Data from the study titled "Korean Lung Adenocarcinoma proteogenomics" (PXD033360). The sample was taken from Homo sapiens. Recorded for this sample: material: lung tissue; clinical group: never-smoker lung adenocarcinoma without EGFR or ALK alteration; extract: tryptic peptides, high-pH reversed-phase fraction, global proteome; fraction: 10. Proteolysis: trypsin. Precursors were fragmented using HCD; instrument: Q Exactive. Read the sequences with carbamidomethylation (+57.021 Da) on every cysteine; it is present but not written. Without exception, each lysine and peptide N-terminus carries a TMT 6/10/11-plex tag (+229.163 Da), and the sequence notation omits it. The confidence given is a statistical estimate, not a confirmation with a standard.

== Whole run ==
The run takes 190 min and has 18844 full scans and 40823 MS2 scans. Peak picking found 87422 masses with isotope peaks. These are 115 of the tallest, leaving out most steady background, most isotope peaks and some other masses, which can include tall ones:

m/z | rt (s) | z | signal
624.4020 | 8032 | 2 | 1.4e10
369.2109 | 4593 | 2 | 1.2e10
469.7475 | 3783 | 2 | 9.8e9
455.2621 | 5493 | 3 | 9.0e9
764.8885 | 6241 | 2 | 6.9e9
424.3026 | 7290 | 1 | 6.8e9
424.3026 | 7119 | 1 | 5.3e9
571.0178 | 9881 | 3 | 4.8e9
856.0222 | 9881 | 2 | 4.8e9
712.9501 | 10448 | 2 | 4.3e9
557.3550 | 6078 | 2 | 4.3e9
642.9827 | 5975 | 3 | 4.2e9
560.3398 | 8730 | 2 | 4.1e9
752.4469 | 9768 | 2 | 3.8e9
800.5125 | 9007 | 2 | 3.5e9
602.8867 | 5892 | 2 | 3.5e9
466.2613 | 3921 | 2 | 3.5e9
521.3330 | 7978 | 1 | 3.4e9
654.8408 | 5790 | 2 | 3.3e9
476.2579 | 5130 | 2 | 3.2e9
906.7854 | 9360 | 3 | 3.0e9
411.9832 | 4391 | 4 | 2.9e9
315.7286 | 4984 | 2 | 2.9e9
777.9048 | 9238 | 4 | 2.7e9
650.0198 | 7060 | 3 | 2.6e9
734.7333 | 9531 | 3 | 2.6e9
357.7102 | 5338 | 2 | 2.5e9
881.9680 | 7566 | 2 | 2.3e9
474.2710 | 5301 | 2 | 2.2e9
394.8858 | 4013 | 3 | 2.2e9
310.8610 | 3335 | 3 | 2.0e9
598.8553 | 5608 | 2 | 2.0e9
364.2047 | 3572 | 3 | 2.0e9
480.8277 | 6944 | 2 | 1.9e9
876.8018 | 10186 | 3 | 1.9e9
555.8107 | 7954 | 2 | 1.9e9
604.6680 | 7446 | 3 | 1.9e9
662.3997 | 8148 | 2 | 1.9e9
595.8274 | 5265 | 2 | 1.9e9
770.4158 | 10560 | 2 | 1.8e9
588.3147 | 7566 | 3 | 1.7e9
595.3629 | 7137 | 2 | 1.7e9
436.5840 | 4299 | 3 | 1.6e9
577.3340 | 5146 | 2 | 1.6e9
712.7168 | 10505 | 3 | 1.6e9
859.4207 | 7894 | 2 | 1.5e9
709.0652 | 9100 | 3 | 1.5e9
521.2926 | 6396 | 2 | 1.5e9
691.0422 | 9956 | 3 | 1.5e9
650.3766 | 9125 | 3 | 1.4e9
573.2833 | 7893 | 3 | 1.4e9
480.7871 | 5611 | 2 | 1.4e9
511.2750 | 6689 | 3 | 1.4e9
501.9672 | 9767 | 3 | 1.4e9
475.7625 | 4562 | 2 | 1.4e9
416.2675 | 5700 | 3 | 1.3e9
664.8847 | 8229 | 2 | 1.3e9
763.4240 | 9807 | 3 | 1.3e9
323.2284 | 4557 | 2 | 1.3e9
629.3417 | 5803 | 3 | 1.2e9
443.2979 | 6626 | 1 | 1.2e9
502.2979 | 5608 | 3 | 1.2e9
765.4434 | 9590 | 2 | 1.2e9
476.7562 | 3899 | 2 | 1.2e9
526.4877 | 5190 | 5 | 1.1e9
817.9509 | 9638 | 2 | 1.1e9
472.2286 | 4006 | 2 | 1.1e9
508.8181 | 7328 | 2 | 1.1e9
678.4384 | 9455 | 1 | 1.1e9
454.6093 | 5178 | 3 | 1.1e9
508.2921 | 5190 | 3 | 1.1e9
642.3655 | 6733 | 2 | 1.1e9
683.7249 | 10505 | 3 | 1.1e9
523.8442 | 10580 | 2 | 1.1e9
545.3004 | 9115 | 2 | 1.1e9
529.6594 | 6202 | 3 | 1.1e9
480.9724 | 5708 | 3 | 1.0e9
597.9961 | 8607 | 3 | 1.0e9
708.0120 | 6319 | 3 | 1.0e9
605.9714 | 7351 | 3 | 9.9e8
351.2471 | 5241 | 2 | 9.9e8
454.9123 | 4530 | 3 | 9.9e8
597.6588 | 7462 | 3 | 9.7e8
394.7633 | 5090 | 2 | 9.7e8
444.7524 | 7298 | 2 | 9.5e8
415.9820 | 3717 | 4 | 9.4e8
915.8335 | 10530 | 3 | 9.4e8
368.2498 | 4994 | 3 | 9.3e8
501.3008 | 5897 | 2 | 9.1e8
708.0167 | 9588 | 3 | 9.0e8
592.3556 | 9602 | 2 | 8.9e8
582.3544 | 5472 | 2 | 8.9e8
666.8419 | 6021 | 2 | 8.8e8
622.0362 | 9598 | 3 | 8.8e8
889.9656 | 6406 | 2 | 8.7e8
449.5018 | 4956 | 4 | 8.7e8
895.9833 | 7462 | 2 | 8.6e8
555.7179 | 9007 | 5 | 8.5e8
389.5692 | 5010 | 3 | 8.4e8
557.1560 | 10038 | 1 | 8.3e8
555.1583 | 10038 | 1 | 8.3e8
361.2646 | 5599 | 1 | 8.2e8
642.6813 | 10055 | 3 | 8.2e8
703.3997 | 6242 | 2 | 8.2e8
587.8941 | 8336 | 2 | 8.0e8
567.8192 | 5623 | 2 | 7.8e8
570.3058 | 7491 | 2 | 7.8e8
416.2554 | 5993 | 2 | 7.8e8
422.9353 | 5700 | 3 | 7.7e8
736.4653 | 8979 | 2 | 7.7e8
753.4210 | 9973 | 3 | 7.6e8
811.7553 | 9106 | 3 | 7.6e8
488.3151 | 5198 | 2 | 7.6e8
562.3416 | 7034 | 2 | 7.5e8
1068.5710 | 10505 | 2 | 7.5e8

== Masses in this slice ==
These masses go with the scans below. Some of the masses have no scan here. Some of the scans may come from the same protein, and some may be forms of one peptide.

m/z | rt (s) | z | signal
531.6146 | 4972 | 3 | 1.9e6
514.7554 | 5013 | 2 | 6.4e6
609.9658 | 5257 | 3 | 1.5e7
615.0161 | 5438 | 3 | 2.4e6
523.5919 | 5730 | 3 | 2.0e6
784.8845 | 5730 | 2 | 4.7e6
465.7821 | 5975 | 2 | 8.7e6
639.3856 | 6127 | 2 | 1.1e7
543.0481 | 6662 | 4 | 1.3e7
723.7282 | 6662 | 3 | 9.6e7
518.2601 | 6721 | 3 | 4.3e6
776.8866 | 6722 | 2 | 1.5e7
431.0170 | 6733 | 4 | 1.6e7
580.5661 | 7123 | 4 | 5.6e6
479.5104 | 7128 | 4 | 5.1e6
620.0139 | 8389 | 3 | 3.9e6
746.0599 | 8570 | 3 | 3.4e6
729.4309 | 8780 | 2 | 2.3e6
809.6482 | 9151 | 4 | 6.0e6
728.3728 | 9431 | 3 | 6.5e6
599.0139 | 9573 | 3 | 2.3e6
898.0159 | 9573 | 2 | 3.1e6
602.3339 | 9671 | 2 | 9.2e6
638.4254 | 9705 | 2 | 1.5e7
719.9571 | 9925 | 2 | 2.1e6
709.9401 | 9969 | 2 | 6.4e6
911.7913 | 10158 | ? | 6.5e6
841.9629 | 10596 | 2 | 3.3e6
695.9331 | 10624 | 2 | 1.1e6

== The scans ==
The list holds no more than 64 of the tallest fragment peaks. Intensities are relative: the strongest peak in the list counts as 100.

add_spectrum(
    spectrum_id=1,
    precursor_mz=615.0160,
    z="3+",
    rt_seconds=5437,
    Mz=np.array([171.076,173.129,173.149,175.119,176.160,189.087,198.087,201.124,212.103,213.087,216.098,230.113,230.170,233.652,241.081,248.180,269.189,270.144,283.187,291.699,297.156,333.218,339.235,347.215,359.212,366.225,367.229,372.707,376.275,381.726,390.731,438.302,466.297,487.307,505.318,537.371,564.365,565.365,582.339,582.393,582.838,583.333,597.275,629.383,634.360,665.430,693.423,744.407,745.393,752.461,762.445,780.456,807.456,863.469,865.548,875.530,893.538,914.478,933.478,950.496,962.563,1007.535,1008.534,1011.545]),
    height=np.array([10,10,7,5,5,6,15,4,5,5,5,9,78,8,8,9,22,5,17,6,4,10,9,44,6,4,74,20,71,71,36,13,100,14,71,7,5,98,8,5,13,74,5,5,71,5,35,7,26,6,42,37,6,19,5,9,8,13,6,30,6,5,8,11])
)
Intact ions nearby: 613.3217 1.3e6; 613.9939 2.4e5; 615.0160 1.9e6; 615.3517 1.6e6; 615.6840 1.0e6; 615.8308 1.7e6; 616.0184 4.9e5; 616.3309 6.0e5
Best match: HVVQSISTQQ(+0.98)EK
Estimated probability: 99%
Source protein: ATP synthase peripheral stalk subunit b, mitochondrial (ATP5PB, P24539)
Marked peaks:
171.076  internal ST-H2O
173.129  internal SI-CO
189.087  internal ST
198.087  internal QS-H2O
201.124  internal SI
212.103  internal TQ-H2O
216.098  internal QS
230.113  internal TQ
230.170  tag ion
233.652  b_2(2+)
283.187  b_3(2+)
339.235  a_1
347.215  b_4(2+)
367.229  b_1
372.707  y_4-H2O(2+)
376.275  y_1
381.726  b_5-H2O(2+)
390.731  b_5(2+)
438.302  a_2
466.297  b_2
487.307  y_2-H2O
505.318  y_2
537.371  a_3
565.365  b_3
634.360  y_3
665.430  a_4
693.423  b_4
744.407  y_4-H2O
745.393  y_4-NH3
752.461  a_5
762.445  b_5-H2O
780.456  b_5
863.469  y_5
865.548  a_6
875.530  b_6-H2O
893.538  b_6
933.478  y_6-NH3
950.496  y_6
962.563  b_7-H2O

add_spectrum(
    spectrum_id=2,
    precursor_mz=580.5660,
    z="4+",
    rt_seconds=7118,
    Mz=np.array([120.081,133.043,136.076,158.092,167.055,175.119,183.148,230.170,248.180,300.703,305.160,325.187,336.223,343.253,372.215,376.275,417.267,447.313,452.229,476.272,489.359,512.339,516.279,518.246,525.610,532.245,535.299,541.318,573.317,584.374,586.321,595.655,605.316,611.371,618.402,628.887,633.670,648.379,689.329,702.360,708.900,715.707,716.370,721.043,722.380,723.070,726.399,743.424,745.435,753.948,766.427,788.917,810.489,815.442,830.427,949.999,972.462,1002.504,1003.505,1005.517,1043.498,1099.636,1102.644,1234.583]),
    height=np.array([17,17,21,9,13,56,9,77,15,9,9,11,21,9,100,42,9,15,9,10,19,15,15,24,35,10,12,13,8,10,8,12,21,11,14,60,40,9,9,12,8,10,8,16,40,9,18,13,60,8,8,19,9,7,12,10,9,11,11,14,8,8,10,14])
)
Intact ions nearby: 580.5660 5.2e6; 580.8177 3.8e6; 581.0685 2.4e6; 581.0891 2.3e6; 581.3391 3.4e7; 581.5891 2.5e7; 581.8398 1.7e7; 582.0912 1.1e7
Best match: IREDCCPGKPLNVFR
Estimated probability: 99%
Source protein: Leucine--tRNA ligase, cytoplasmic (LARS1, Q9P2J5)
Marked peaks:
120.081  imm F
133.043  imm C(cam)
158.092  y_1-NH3
175.119  y_1
230.170  tag ion
305.160  y_2-NH3
325.187  internal PLN
343.253  b_1
372.215  b_4(2+)
452.229  b_5(2+)
512.339  internal PGK
525.610  b_9(3+)
532.245  b_6(2+)
535.299  y_4
595.655  b_11(3+)
611.371  b_3-NH3
628.887  y_9(2+)
633.670  b_12(3+)
648.379  y_5
708.900  y_10(2+)
726.399  b_4-NH3
743.424  b_4
745.435  y_6
788.917  y_11(2+)
949.999  b_12(2+)

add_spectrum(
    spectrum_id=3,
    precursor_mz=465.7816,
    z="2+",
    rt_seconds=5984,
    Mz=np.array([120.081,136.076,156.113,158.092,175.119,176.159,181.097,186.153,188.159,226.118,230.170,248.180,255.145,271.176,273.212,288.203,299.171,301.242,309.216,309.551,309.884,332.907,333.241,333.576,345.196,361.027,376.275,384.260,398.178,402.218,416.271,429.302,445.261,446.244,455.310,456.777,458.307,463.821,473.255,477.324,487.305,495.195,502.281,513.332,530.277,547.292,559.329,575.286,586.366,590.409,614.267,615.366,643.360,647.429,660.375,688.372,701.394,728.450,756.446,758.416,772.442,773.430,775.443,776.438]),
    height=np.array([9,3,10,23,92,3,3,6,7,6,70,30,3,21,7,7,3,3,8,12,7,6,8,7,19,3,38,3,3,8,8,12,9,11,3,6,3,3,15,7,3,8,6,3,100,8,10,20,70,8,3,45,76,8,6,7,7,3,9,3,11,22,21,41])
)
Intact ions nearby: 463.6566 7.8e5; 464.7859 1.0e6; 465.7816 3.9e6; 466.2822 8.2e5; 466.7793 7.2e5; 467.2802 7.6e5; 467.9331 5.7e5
Best match: DGAGLLR
Estimated probability: 98%
Source protein: Citramalyl-CoA lyase, mitochondrial (CLYBL, Q8N0X4)
Marked peaks:
158.092  y_1-NH3
175.119  y_1
230.170  tag ion
271.176  y_2-NH3
288.203  y_2
299.171  internal GAGL
345.196  b_1
384.260  y_3-NH3
402.218  b_2
445.261  a_3
456.777  prec-H2O(2+)
458.307  y_4
473.255  b_3
502.281  a_4
530.277  b_4
586.366  y_6
615.366  a_5
643.360  b_5
728.450  a_6
756.446  b_6

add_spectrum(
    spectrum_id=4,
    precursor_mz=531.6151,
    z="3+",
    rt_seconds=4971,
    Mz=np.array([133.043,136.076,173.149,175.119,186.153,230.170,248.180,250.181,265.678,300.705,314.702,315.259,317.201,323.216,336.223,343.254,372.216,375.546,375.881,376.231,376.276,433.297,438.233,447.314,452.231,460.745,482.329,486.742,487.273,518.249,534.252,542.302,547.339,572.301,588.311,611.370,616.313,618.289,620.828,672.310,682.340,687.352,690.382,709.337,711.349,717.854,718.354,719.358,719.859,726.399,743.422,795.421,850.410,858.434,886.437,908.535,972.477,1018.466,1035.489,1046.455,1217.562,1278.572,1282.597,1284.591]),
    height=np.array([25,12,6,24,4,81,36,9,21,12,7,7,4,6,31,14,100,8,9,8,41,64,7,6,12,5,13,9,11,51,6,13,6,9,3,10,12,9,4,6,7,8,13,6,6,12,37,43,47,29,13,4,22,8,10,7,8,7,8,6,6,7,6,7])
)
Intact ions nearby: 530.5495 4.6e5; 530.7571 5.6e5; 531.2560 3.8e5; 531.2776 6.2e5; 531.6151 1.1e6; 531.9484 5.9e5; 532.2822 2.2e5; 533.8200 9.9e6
Against scan 2, the neutral mass is about 726.41 Da lighter. Shared peaks include that scan's b_1, b_4, b_4(2+) and b_5(2+). Moved by the same mass, divided by the ion's charge: that scan's y_9(2+) to 265.678 (y_3(2+) here).
Best match: IREDCCPGK
Estimated probability: 99%
Source protein: Leucine--tRNA ligase, cytoplasmic (LARS1, Q9P2J5)
Marked peaks:
133.043  imm C(cam)
230.170  tag ion
250.181  b_2(2+)
265.678  y_3(2+)
314.702  b_3(2+)
315.259  a_1
343.254  b_1
372.216  b_4(2+)
376.276  y_1
433.297  y_2
452.231  b_5(2+)
482.329  b_2-NH3
611.370  b_3-NH3
690.382  y_4
726.399  b_4-NH3
743.422  b_4
850.410  y_5
886.437  b_5-NH3
1046.455  b_6-NH3
1217.562  b_8

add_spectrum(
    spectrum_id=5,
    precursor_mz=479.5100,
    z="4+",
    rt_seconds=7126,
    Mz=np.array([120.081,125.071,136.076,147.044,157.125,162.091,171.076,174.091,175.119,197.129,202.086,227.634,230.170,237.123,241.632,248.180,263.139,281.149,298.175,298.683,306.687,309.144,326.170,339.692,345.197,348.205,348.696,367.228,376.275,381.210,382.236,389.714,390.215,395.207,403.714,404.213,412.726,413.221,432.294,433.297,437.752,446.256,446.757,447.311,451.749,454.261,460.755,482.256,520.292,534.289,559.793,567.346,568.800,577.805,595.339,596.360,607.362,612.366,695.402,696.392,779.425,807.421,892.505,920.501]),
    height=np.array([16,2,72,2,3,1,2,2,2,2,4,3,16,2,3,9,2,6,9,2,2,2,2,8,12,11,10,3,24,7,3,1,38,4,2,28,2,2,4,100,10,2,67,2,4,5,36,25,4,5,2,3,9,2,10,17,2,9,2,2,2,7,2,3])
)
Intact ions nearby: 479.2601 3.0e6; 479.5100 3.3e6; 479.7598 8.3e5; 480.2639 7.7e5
Best match: DHIM(+15.99)EIFSTYGK
Estimated probability: 85%
Source protein: RNA-binding protein with serine-rich domain 1 (RNPS1, Q15287)
Marked peaks:
120.081  imm F
136.076  imm Y
230.170  tag ion
241.632  b_2(2+)
298.175  b_3(2+)
298.683  y_3(2+)
345.197  b_1
376.275  y_1
433.297  y_2
454.261  a_2
482.256  b_2
567.346  a_3
595.339  b_3
596.360  y_3
807.421  b_5-CH4SO
920.501  b_6-CH4SO

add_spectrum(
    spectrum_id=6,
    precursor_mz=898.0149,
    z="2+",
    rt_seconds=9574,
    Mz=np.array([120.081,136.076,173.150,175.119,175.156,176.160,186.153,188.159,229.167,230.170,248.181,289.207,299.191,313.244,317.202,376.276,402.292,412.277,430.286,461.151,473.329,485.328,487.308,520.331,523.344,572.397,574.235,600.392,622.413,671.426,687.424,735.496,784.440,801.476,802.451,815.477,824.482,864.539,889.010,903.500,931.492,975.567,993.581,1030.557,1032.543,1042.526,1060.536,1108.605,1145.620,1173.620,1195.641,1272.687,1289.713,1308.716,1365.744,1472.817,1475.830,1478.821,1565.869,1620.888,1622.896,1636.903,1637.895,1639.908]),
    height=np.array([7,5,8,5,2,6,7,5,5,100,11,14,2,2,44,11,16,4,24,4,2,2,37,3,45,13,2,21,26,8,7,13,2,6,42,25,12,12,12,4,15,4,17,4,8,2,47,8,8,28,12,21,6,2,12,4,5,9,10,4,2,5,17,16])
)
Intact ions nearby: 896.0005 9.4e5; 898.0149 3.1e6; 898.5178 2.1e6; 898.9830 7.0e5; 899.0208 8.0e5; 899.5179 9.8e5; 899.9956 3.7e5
Best match: SLGLSDEEIVKF
Estimated probability: 99%
Source protein: Leucine--tRNA ligase, cytoplasmic (LARS1, Q9P2J5)
Marked peaks:
120.081  imm F
230.170  tag ion
289.207  a_1
317.202  b_1
402.292  a_2
412.277  b_2-H2O
430.286  b_2
461.151  internal SDEE
487.308  b_3
523.344  y_2
572.397  a_4
600.392  b_4
622.413  y_3
687.424  b_5
735.496  y_4
784.440  b_6-H2O
802.451  b_6
815.477  b_11(2+)
864.539  y_5
889.010  prec-H2O(2+)
903.500  a_7
931.492  b_7
975.567  y_6-H2O
993.581  y_6
1032.543  a_8
1042.526  b_8-H2O
1060.536  b_8
1108.605  y_7
1145.620  a_9
1173.620  b_9
1195.641  y_8
1272.687  b_10
1308.716  y_9
1365.744  y_10
1478.821  y_11

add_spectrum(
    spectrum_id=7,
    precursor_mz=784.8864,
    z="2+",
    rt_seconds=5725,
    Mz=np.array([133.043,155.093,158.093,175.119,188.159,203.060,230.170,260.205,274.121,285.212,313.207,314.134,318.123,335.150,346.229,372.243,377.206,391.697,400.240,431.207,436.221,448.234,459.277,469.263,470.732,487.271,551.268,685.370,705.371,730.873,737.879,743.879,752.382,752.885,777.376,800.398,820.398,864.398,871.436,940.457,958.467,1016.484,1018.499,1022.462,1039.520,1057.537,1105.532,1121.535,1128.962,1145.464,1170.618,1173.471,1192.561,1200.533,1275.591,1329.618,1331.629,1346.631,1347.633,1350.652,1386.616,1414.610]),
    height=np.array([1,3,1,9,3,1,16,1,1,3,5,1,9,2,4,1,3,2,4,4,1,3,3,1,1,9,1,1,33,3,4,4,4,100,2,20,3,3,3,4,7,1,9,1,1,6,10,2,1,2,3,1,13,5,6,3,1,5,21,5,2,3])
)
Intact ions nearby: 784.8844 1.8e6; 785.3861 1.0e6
Best match: M(+15.99)SSPTDASVICR
Estimated probability: 99%
Source protein: Sushi domain-containing protein 2 (SUSD2, Q9UGT4)
Marked peaks:
133.043  imm C(cam)
158.093  y_1-NH3
175.119  y_1
230.170  tag ion
314.134  internal PTD
318.123  y_2-NH3
335.150  y_2
377.206  b_1
400.240  b_2-CH4SO
431.207  y_3-NH3
448.234  y_3
487.271  b_3-CH4SO
551.268  b_3
685.370  b_5-CH4SO
705.371  y_6
752.885  prec-CH4SO(2+)
800.398  b_6-CH4SO
820.398  y_7
864.398  b_6
871.436  b_7-CH4SO
958.467  b_8-CH4SO
1018.499  y_9
1022.462  b_8
1057.537  b_9-CH4SO
1105.532  y_10
1121.535  b_9
1170.618  b_10-CH4SO
1192.561  y_11

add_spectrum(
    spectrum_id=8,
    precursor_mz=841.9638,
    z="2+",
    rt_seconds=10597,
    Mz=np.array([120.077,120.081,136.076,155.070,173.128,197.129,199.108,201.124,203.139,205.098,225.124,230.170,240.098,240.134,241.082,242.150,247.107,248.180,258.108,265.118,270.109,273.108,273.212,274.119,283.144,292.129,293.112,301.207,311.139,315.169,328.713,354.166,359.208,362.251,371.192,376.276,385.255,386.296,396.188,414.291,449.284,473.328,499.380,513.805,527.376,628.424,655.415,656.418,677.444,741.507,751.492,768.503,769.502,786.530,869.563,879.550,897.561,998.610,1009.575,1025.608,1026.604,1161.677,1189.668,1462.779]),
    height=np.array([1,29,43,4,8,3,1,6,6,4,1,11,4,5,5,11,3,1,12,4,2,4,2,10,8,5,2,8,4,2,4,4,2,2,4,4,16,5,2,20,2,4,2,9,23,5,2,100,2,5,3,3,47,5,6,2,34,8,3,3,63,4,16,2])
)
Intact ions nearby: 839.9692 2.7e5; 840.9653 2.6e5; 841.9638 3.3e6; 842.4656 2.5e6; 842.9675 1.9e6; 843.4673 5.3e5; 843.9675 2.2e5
Best match: ALLELQEYFGSLA
Estimated probability: 99%
Source protein: Inosine triphosphate pyrophosphatase (ITPA, Q9BY32)
Marked peaks:
120.081  imm F
136.076  imm Y
173.128  internal SL-CO
201.124  internal SL
203.139  y_2
205.098  internal FG
230.170  tag ion
240.098  internal QE-H2O
242.150  internal LQ
258.108  internal QE
265.118  internal EY-CO
273.212  a_1
274.119  internal FGS-H2O
283.144  internal YF-CO
292.129  internal FGS
293.112  internal EY
301.207  b_1
311.139  internal YF
371.192  internal ELQ
386.296  a_2
414.291  b_2
499.380  a_3
527.376  b_3
628.424  a_4
656.418  b_4
741.507  a_5
751.492  b_5-H2O
769.502  b_5
869.563  a_6
879.550  b_6-H2O
897.561  b_6
998.610  a_7
1009.575  b_7-NH3
1026.604  b_7
1161.677  a_8
1189.668  b_8
1462.779  b_11-H2O

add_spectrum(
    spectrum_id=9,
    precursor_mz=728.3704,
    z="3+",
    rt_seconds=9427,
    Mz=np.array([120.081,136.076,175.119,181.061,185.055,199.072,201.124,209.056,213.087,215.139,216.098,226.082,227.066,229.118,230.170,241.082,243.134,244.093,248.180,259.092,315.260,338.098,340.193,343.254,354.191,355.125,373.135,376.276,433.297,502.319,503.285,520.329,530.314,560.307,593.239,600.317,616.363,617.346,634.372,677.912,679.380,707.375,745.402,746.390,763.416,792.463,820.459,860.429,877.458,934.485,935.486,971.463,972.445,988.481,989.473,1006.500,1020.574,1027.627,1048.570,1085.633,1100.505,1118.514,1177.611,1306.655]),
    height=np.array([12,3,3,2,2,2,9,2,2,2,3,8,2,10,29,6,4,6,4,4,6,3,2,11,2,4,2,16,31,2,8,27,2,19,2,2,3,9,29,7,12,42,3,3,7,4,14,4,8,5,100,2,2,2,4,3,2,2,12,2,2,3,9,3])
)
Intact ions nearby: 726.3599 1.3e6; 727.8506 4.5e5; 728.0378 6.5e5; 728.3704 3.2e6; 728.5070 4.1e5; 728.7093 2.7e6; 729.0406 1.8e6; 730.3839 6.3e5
Best match: ICGFLDIEENENSGK
Estimated probability: 99%
Source protein: Pleckstrin homology domain-containing family A member 1 (PLEKHA1, Q9HB21)
Marked peaks:
120.081  imm F
201.124  internal LD-CO
215.139  internal IE-CO
216.098  internal EN-CO
226.082  internal EN-H2O
229.118  internal LD
230.170  tag ion
241.082  internal EE-H2O
243.134  internal IE
244.093  internal EN
259.092  internal EE
315.260  a_1
343.254  b_1
355.125  internal EEN-H2O
373.135  internal EEN
376.276  y_1
433.297  y_2
502.319  y_3-H2O
503.285  b_2
520.329  y_3
560.307  b_3
616.363  y_4-H2O
617.346  y_4-NH3
634.372  y_4
679.380  a_4
707.375  b_4
745.402  y_5-H2O
746.390  y_5-NH3
763.416  y_5
792.463  a_5
820.459  b_5
860.429  y_6-NH3
877.458  y_6
935.486  b_6
988.481  y_7-H2O
989.473  y_7-NH3
1006.500  y_7
1020.574  a_7
1048.570  b_7
1118.514  y_8-NH3
1177.611  b_8
1306.655  b_9

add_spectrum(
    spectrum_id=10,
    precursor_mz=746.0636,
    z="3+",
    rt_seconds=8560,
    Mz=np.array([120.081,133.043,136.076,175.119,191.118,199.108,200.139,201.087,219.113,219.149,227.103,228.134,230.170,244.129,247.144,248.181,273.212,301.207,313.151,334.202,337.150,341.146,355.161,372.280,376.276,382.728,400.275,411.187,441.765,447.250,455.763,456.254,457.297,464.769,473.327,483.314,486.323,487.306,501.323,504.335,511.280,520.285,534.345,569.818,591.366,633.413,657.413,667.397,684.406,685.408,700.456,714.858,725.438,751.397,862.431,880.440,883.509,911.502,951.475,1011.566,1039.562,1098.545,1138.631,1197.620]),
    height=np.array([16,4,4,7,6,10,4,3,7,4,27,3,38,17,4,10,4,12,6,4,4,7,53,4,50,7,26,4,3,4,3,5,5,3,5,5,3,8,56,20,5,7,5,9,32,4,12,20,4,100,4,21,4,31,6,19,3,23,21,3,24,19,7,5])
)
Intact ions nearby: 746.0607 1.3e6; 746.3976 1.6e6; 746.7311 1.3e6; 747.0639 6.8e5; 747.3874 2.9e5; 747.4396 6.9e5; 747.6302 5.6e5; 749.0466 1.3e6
Best match: AVTPSPEQVFAECSQK
Estimated probability: 99%
Source protein: Zinc finger ZZ-type and EF-hand domain-containing protein 1 (ZZEF1, O43149)
Marked peaks:
120.081  imm F
133.043  imm C(cam)
191.118  internal FA-CO
199.108  internal TP
200.139  internal QV-CO
201.087  internal AE
219.113  internal FA
219.149  internal VF-CO
227.103  internal PE
228.134  internal QV
230.170  tag ion
247.144  internal VF
273.212  a_1
301.207  b_1
337.150  internal PEQ-H2O
355.161  internal PEQ
372.280  a_2
376.276  y_1
400.275  b_2
411.187  internal PSPE
473.327  a_3
483.314  b_3-H2O
486.323  y_2-H2O
487.306  y_2-NH3
501.323  b_3
504.335  y_2
591.366  y_3
657.413  a_5
667.397  b_5-H2O
685.408  b_5
751.397  y_4
862.431  y_5-H2O
880.440  y_5
883.509  a_7
911.502  b_7
951.475  y_6
1011.566  a_8
1039.562  b_8
1098.545  y_7
1138.631  b_9
1197.620  y_8

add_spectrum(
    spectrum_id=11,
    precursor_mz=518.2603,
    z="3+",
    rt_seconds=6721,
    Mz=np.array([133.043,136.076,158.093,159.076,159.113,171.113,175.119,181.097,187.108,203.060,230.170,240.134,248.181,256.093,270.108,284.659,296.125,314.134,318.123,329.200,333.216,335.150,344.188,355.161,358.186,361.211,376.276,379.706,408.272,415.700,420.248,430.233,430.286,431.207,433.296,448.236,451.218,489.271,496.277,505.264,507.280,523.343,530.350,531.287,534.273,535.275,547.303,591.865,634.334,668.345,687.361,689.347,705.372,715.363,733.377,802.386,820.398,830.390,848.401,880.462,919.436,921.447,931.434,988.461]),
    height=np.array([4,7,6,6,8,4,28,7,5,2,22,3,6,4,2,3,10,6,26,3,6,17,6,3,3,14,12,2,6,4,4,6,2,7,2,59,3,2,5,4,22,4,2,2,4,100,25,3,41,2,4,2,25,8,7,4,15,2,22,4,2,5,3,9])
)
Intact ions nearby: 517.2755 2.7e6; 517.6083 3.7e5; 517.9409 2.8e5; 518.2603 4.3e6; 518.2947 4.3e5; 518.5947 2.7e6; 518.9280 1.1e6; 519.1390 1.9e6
Relative to scan 7, this peptide measures about 16.00 Da lighter. The peaks in common include scan 7's y_1, y_2, y_6 and y_7. Shifted by that mass: that scan's b_1 to 361.211, b_3 to 535.275, b_6 to 848.401.
Best match: MSSPTDASVICR
Estimated probability: 99%
Source protein: Sushi domain-containing protein 2 (SUSD2, Q9UGT4)
Marked peaks:
133.043  imm C(cam)
158.093  y_1-NH3
159.076  internal AS
159.113  internal SV-CO
175.119  y_1
187.108  internal SV
230.170  tag ion
296.125  internal PTD-H2O
314.134  internal PTD
318.123  y_2-NH3
333.216  a_1
335.150  y_2
361.211  b_1
420.248  a_2
430.233  b_2-H2O
431.207  y_3-NH3
507.280  a_3
535.275  b_3
547.303  y_4
634.334  y_5
687.361  y_6-H2O
705.372  y_6
715.363  b_5-H2O
733.377  b_5
802.386  y_7-H2O
820.398  y_7
830.390  b_6-H2O
848.401  b_6
919.436  b_7
921.447  y_8
988.461  b_8-H2O

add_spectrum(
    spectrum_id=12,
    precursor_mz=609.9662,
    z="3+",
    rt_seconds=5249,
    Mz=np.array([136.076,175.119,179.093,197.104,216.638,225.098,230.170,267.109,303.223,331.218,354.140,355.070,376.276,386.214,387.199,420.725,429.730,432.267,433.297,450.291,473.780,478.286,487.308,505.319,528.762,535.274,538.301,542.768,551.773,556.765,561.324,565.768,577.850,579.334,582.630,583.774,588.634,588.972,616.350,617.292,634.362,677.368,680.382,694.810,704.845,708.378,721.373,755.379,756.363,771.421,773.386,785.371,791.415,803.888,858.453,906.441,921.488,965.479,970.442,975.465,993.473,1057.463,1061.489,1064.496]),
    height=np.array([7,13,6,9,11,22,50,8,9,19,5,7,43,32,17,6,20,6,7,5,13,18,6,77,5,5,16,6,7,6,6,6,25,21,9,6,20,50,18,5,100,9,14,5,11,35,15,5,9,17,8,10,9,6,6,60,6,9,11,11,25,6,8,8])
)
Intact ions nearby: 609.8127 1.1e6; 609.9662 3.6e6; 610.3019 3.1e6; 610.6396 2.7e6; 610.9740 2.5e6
Best match: TFTEM(+15.99)DSHEEK
Estimated probability: 99%
Source protein: Coatomer subunit delta (ARCN1, P48444)
Marked peaks:
197.104  internal SH-CO
225.098  internal SH
230.170  tag ion
267.109  internal HE
303.223  a_1
331.218  b_1
354.140  internal SHE
376.276  y_1
386.214  y_4(2+)
420.725  y_5-H2O(2+)
429.730  y_5(2+)
450.291  a_2
478.286  b_2
487.308  y_2-H2O
505.319  y_2
561.324  b_3-H2O
579.334  b_3
588.634  prec-CH4SO(3+)
616.350  y_3-H2O
634.362  y_3
680.382  a_4
708.378  b_4
771.421  y_4
791.415  b_5-CH4SO
858.453  y_5
906.441  b_6-CH4SO
970.442  b_6
993.473  b_7-CH4SO
1057.463  b_7

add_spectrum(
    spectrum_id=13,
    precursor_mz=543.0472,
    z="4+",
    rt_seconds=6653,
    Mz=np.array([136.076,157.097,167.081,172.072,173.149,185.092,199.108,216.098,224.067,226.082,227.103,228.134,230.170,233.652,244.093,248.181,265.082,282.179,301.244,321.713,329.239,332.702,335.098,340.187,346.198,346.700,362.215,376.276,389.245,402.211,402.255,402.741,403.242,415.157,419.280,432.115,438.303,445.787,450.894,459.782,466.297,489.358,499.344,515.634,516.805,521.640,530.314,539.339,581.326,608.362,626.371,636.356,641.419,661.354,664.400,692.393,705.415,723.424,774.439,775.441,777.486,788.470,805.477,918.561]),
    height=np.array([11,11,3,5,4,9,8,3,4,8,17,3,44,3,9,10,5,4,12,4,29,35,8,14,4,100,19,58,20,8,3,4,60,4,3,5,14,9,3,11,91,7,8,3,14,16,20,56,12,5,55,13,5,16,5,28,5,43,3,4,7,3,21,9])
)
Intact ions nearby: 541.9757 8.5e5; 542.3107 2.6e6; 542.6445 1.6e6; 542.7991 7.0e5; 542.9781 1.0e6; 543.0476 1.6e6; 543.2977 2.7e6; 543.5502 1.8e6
Best match: VHPEIINENGNPSYK
Estimated probability: 99%
Source protein: Thioredoxin domain-containing protein 12 (TXNDC12, O95881)
Marked peaks:
136.076  imm Y
157.097  internal PS-CO
167.081  internal PS-H2O
172.072  internal NG
185.092  internal PS
199.108  internal PE-CO
216.098  internal NE-CO
226.082  internal NE-H2O
227.103  internal PE
228.134  internal IN
230.170  tag ion
233.652  b_2(2+)
244.093  internal NE
282.179  b_3(2+)
301.244  a_1
329.239  b_1
340.187  internal PEI
346.700  b_4(2+)
362.215  y_4(2+)
376.276  y_1
403.242  b_5(2+)
415.157  internal NENG
438.303  a_2
459.782  b_6(2+)
466.297  b_2
516.805  b_7(2+)
539.339  y_2
581.326  b_8(2+)
608.362  y_3-H2O
626.371  y_3
664.400  a_4
692.393  b_4
705.415  y_4-H2O
723.424  y_4
777.486  a_5
805.477  b_5
918.561  b_6

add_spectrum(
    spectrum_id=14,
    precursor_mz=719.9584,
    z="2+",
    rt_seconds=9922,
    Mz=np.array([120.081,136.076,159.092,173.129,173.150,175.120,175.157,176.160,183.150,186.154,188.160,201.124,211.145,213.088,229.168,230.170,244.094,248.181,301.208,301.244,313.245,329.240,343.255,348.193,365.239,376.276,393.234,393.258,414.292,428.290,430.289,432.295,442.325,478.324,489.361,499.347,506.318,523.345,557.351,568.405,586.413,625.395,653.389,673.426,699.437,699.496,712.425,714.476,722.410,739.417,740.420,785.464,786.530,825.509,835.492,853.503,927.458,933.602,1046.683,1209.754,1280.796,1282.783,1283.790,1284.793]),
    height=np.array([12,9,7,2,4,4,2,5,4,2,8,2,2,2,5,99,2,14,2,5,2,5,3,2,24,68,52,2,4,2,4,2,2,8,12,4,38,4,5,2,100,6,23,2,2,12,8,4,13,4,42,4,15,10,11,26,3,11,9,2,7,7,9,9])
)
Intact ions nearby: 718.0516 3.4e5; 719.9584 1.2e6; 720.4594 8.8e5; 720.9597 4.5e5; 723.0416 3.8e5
Best match: YLFSLPIK
Estimated probability: 99%
Source protein: Small ribosomal subunit protein uS5 (RPS2, P15880)
Marked peaks:
120.081  imm F
136.076  imm Y
173.129  internal SL-CO
183.150  internal LP-CO
201.124  internal SL
211.145  internal LP
230.170  tag ion
348.193  internal LFS
365.239  a_1
376.276  y_1
393.234  b_1
478.324  a_2
489.361  y_2
506.318  b_2
568.405  y_3-H2O
586.413  y_3
625.395  a_3
653.389  b_3
699.496  y_4
712.425  a_4
722.410  b_4-H2O
740.420  b_4
786.530  y_5
825.509  a_5
835.492  b_5-H2O
853.503  b_5
933.602  y_6
1046.683  y_7

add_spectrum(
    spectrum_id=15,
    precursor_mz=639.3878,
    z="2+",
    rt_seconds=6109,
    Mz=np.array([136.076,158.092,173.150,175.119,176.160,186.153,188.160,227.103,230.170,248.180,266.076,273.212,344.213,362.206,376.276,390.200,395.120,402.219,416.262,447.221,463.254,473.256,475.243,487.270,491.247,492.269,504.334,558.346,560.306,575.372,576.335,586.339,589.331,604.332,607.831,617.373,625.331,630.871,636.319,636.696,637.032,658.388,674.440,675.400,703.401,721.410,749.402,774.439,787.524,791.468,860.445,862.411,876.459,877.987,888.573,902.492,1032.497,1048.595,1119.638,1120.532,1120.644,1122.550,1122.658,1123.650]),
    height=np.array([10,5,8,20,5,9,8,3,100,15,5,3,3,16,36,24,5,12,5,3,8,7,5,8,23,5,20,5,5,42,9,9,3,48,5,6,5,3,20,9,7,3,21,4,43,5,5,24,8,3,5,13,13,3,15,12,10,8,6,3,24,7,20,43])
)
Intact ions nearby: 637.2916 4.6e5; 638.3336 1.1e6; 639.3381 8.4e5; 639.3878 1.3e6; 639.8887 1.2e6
Best match: CTLVAQK
Estimated probability: 99%
Source protein: Inosine triphosphate pyrophosphatase (ITPA, Q9BY32)
Marked peaks:
230.170  tag ion
362.206  a_1
376.276  y_1
390.200  b_1
463.254  a_2
491.247  b_2
504.334  y_2
558.346  y_3-NH3
575.372  y_3
576.335  a_3
604.332  b_3
630.871  prec-NH3(2+)
674.440  y_4
703.401  b_4
774.439  b_5
787.524  y_5
888.573  y_6
902.492  b_6

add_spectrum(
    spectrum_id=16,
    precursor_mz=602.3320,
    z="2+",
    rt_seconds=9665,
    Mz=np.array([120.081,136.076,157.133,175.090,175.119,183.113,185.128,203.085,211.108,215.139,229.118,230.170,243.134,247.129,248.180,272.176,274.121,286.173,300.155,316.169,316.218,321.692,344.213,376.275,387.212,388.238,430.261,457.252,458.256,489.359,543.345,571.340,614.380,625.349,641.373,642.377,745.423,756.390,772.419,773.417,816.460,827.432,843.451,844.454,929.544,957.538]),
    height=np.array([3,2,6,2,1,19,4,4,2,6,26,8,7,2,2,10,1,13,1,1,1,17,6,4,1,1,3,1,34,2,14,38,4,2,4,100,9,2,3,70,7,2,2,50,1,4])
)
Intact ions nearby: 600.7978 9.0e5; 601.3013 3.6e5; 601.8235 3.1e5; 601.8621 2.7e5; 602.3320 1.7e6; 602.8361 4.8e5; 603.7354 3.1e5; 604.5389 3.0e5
Best match: NNIAMALEV
Estimated probability: 99%
Source protein: ATP synthase peripheral stalk subunit b, mitochondrial (ATP5PB, P24539)
Marked peaks:
157.133  internal IA-CO
175.090  internal AM-CO
185.128  internal IA
203.085  internal AM
215.139  internal LE-CO
229.118  y_2-H2O
230.170  tag ion
243.134  internal LE
247.129  y_2
274.121  internal AMA
316.169  internal IAM
316.218  a_1
344.213  b_1
430.261  a_2
458.256  b_2
543.345  a_3
571.340  b_3
614.380  a_4
625.349  b_4-NH3
642.377  b_4
745.423  a_5
756.390  b_5-NH3
773.417  b_5
816.460  a_6
827.432  b_6-NH3
844.454  b_6
929.544  a_7
957.538  b_7

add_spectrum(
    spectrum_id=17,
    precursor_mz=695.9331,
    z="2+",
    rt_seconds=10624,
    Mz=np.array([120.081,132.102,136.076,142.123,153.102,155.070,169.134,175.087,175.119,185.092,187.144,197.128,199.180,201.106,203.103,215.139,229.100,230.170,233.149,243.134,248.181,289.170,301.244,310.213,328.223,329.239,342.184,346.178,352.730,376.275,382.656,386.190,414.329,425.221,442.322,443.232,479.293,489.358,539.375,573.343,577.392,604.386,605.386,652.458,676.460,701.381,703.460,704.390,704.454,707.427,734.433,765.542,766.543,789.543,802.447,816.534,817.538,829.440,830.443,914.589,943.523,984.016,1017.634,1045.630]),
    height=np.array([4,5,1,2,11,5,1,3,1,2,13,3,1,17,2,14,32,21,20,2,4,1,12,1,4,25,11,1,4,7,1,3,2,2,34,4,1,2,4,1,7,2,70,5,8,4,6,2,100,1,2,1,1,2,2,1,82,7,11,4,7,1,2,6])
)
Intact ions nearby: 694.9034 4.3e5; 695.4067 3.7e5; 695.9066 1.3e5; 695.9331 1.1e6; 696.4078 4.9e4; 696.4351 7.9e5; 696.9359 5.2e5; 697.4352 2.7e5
Best match: VIYVLPMLTI
Estimated probability: 99%
Source protein: Leucine--tRNA ligase, cytoplasmic (LARS1, Q9P2J5)
Marked peaks:
132.102  y_1
136.076  imm Y
201.106  internal PM-CO
215.139  y_2-H2O
229.100  internal PM
230.170  tag ion
233.149  y_2
301.244  a_1
310.213  internal VLP
328.223  y_3-H2O
329.239  b_1
342.184  internal LPM
346.178  internal MLT
414.329  a_2
442.322  b_2
443.232  internal PMLT
577.392  a_3
605.386  b_3
676.460  a_4
704.454  b_4
789.543  a_5
817.538  b_5
914.589  b_6
1017.634  a_7
1045.630  b_7

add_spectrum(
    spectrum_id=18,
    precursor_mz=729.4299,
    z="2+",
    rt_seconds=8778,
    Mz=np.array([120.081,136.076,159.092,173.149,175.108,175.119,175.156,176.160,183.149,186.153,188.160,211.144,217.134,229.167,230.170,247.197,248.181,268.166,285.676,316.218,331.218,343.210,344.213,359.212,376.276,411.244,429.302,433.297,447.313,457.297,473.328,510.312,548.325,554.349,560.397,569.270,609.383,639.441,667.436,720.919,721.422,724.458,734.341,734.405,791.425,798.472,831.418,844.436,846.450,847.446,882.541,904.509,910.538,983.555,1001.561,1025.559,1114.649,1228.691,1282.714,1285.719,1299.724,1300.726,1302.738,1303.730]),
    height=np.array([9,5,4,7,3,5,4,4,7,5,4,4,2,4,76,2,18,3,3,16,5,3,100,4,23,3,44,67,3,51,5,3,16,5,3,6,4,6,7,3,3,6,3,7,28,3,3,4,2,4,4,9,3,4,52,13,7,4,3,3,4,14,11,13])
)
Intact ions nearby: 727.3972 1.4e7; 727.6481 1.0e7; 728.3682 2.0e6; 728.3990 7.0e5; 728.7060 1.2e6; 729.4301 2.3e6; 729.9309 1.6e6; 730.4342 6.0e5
Best match: NLPLGWDGK
Estimated probability: 99%
Source protein: Splicing factor 3A subunit 3 (SF3A3, Q12874)
Marked peaks:
159.092  imm W
183.149  internal LP-CO
211.144  internal LP
230.170  tag ion
268.166  internal PLG
316.218  a_1
344.213  b_1
376.276  y_1
429.302  a_2
433.297  y_2
457.297  b_2
548.325  y_3
554.349  b_3
569.270  internal PLGWD
639.441  a_4
667.436  b_4
720.919  prec-NH3(2+)
721.422  prec-NH3(2+)+i
724.458  b_5
734.405  y_4
791.425  y_5
882.541  a_6
904.509  y_6
910.538  b_6
983.555  y_7-H2O
1001.561  y_7
1025.559  b_7
1114.649  y_8

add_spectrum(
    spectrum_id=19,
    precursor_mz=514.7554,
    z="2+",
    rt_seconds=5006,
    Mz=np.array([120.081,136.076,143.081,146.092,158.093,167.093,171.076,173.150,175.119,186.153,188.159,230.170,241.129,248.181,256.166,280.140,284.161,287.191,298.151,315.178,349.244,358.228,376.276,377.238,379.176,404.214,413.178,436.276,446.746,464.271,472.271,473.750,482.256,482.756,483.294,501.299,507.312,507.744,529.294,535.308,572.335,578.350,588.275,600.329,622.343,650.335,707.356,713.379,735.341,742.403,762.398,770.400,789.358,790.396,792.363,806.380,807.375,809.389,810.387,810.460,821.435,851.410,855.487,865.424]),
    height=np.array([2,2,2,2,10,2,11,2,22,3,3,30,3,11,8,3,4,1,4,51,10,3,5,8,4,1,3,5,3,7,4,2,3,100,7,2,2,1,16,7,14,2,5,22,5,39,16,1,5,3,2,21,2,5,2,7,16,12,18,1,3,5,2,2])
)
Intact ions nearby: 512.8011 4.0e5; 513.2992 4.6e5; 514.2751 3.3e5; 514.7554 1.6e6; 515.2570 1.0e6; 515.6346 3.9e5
Best match: FSADGM(+15.99)R
Estimated probability: 95%
Source protein: Leucine--tRNA ligase, cytoplasmic (LARS1, Q9P2J5)
Marked peaks:
120.081  imm F
158.093  y_1-NH3
175.119  y_1
230.170  tag ion
315.178  y_3-CH4SO
349.244  a_1
377.238  b_1
379.176  y_3
436.276  a_2
464.271  b_2
482.756  prec-CH4SO(2+)
507.312  a_3
535.308  b_3
588.275  y_6-CH4SO
622.343  a_4
650.335  b_4
707.356  b_5
790.396  b_6-CH4SO

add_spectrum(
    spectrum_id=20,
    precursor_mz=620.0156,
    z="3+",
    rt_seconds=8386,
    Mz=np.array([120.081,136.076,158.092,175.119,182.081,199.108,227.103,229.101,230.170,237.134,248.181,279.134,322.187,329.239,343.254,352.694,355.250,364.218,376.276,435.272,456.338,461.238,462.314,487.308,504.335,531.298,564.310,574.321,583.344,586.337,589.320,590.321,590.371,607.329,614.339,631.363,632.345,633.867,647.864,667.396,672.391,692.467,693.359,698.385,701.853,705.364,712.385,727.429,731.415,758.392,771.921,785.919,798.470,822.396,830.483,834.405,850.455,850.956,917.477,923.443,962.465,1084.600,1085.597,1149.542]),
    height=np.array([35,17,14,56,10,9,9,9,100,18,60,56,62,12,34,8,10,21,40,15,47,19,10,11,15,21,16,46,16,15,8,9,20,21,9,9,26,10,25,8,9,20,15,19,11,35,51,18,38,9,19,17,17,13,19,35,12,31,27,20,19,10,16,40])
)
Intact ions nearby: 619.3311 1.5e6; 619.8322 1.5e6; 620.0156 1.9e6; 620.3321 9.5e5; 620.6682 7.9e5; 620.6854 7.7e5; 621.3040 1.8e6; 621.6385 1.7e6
Best match: LLPRPETEEEFLR
Estimated probability: 99%
Source protein: Caspase recruitment domain-containing protein 11 (CARD11, Q9BXL7)
Marked peaks:
120.081  imm F
158.092  y_1-NH3
175.119  y_1
230.170  tag ion
343.254  b_1
355.250  b_4(2+)
435.272  y_3
456.338  b_2
564.310  y_4
583.344  b_8(2+)
614.339  prec-NH3(3+)
647.864  b_9(2+)
692.467  b_4-NH3
693.359  y_5
701.853  y_11(2+)
712.385  b_10(2+)
758.392  y_12(2+)
785.919  b_11(2+)
822.396  y_6
923.443  y_7
1149.542  y_9

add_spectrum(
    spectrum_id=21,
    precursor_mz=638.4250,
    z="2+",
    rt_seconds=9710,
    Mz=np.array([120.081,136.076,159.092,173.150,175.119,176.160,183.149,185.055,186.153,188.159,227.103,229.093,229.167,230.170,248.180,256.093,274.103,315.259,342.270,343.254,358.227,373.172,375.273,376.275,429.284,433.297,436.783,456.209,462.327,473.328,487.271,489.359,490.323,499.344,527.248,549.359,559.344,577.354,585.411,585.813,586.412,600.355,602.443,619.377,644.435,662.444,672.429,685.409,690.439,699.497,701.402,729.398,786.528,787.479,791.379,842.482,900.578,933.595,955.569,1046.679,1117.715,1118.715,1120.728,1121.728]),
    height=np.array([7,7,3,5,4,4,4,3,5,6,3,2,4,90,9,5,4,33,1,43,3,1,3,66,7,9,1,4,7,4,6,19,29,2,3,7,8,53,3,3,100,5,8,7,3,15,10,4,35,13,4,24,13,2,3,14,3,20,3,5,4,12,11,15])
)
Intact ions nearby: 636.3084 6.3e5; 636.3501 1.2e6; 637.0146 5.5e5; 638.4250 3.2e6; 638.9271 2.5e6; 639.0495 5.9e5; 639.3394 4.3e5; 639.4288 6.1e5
Against scan 14, the neutral mass is about 163.07 Da lighter. Shared peaks include scan 14's y_1, y_2, y_3, y_4, y_5 and y_6. Moved by the same mass: that scan's b_2 to 343.254 (b_1 here), b_3 to 490.323 (b_2 here), b_4 to 577.354 (b_3 here), b_5 to 690.439 (b_4 here).
Best match: LFSLPIK
Estimated probability: 99%
Source protein: Small ribosomal subunit protein uS5 (RPS2, P15880)
Marked peaks:
120.081  imm F
230.170  tag ion
315.259  a_1
343.254  b_1
376.275  y_1
462.327  a_2
489.359  y_2
490.323  b_2
549.359  a_3
559.344  b_3-H2O
577.354  b_3
586.412  y_3
662.444  a_4
672.429  b_4-H2O
690.439  b_4
699.497  y_4
786.528  y_5
900.578  b_6
933.595  y_6

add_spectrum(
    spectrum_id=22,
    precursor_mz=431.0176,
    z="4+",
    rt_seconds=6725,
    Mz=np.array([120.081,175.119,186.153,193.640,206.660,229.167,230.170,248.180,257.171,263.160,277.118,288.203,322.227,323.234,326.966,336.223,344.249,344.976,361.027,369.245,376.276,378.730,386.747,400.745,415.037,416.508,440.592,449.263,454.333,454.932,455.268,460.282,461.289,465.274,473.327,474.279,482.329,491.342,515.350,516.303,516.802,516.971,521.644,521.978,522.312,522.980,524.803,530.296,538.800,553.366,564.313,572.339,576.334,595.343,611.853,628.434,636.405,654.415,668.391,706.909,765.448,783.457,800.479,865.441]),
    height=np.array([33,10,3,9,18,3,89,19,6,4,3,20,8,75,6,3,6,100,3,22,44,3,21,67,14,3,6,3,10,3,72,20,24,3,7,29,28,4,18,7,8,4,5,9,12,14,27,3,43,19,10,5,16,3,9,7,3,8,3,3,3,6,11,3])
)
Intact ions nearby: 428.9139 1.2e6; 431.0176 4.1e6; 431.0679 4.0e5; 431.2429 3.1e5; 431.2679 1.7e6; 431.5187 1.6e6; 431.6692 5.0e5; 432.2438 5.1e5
Best match: RLATEFELRK
Estimated probability: 99%
Source protein: CCR4-NOT transcription complex subunit 1 (CNOT1, A5YKK6)
Marked peaks:
120.081  imm F
193.640  b_1(2+)
230.170  tag ion
277.118  internal EF
323.234  y_3(2+)
336.223  b_4(2+)
376.276  y_1
400.745  b_5(2+)
449.263  b_9(3+)
461.289  y_5(2+)
465.274  b_6-H2O(2+)
474.279  b_6(2+)
482.329  b_2-NH3
515.350  y_2-NH3
516.802  y_6-H2O(2+)
538.800  b_7(2+)
553.366  b_3-NH3
576.334  y_7(2+)
595.343  b_8(2+)
611.853  y_8(2+)
628.434  y_3-NH3
654.415  b_4-NH3
668.391  y_9(2+)
783.457  b_5-NH3
800.479  b_5

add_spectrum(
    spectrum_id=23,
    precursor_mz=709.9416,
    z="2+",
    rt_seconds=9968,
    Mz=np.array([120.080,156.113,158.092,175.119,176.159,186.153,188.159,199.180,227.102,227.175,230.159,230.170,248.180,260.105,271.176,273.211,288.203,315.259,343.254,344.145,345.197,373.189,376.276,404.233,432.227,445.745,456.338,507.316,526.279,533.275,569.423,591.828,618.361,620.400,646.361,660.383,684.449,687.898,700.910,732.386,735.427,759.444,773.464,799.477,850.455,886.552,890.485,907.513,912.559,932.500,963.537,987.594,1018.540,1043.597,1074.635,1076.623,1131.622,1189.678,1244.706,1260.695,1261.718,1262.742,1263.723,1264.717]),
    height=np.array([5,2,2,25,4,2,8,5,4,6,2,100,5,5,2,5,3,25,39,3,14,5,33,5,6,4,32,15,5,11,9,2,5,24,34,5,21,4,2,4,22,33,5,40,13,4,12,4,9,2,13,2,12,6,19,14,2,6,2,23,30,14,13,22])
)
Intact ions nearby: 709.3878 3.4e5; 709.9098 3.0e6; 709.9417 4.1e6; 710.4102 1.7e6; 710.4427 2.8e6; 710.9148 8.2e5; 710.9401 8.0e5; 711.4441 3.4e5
Best match: ILLDDLMK
Estimated probability: 99%
Source protein: Leucine-rich repeat serine/threonine-protein kinase 2 (LRRK2, Q5S007)
Marked peaks:
230.170  tag ion
315.259  a_1
343.254  b_1
344.145  internal LDD
376.276  y_1
456.338  b_2
507.316  y_2
569.423  b_3
620.400  y_3
684.449  b_4
735.427  y_4
799.477  b_5
850.455  y_5
912.559  b_6
963.537  y_6
1043.597  b_7
1076.623  y_7

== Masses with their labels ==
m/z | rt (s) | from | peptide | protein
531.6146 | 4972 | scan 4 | IREDCCPGK | LARS1
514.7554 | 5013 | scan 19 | FSADGM(+15.99)R | LARS1
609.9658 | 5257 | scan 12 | TFTEM(+15.99)DSHEEK | ARCN1
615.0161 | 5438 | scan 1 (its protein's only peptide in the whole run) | HVVQSISTQQ(+0.98)EK | ATP5PB (rests on one peptide)
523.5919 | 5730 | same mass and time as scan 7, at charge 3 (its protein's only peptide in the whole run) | M(+15.99)SSPTDASVICR | SUSD2 (rests on one peptide)
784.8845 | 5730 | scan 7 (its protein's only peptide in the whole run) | M(+15.99)SSPTDASVICR | SUSD2 (rests on one peptide)
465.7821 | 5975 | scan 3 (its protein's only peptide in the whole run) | DGAGLLR | CLYBL (rests on one peptide)
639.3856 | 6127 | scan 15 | CTLVAQK | ITPA
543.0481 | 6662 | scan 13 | VHPEIINENGNPSYK | TXNDC12
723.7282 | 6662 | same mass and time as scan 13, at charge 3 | VHPEIINENGNPSYK | TXNDC12
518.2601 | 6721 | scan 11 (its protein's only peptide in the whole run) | MSSPTDASVICR | SUSD2 (rests on one peptide)
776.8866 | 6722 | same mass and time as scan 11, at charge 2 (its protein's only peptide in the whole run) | MSSPTDASVICR | SUSD2 (rests on one peptide)
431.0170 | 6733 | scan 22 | RLATEFELRK | CNOT1
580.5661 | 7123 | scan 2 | IREDCCPGKPLNVFR | LARS1
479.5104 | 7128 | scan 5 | DHIM(+15.99)EIFSTYGK | RNPS1
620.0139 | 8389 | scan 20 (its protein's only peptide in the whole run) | LLPRPETEEEFLR | CARD11 (rests on one peptide)
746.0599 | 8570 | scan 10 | AVTPSPEQVFAECSQK | ZZEF1
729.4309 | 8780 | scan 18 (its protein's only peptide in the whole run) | NLPLGWDGK | SF3A3 (rests on one peptide)
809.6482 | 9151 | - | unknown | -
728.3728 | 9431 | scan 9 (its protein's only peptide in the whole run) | ICGFLDIEENENSGK | PLEKHA1 (rests on one peptide)
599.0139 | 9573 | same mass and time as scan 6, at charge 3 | SLGLSDEEIVKF | LARS1
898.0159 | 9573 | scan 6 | SLGLSDEEIVKF | LARS1
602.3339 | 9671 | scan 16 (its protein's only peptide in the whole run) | NNIAMALEV | ATP5PB (rests on one peptide)
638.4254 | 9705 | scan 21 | LFSLPIK | RPS2
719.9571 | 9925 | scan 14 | YLFSLPIK | RPS2
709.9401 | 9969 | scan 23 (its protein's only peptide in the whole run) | ILLDDLMK | LRRK2 (rests on one peptide)
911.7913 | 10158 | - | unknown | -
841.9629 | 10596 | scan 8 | ALLELQEYFGSLA | ITPA
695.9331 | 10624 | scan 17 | VIYVLPMLTI | LARS1

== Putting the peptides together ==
- Scans 1 and 16: 2 peptides of ATP synthase peripheral stalk subunit b, mitochondrial (ATP5PB, P24539). These scans cover residues 172-180 and 222-233 of its 256 residues.
- Scans 2, 4, 6, 17 and 19: 5 peptides of Leucine--tRNA ligase, cytoplasmic (LARS1, Q9P2J5). These scans cover residues 163-174, 371-380, 734-740 and 1048-1062 of its 1176 residues.
- Scans 8 and 15: 2 peptides of Inosine triphosphate pyrophosphatase (ITPA, Q9BY32). These scans cover residues 33-39 and 181-193 of its 194 residues.
- Scans 14 and 21: 2 peptides of Small ribosomal subunit protein uS5 (RPS2, P15880). These scans cover residues 82-89 of its 293 residues.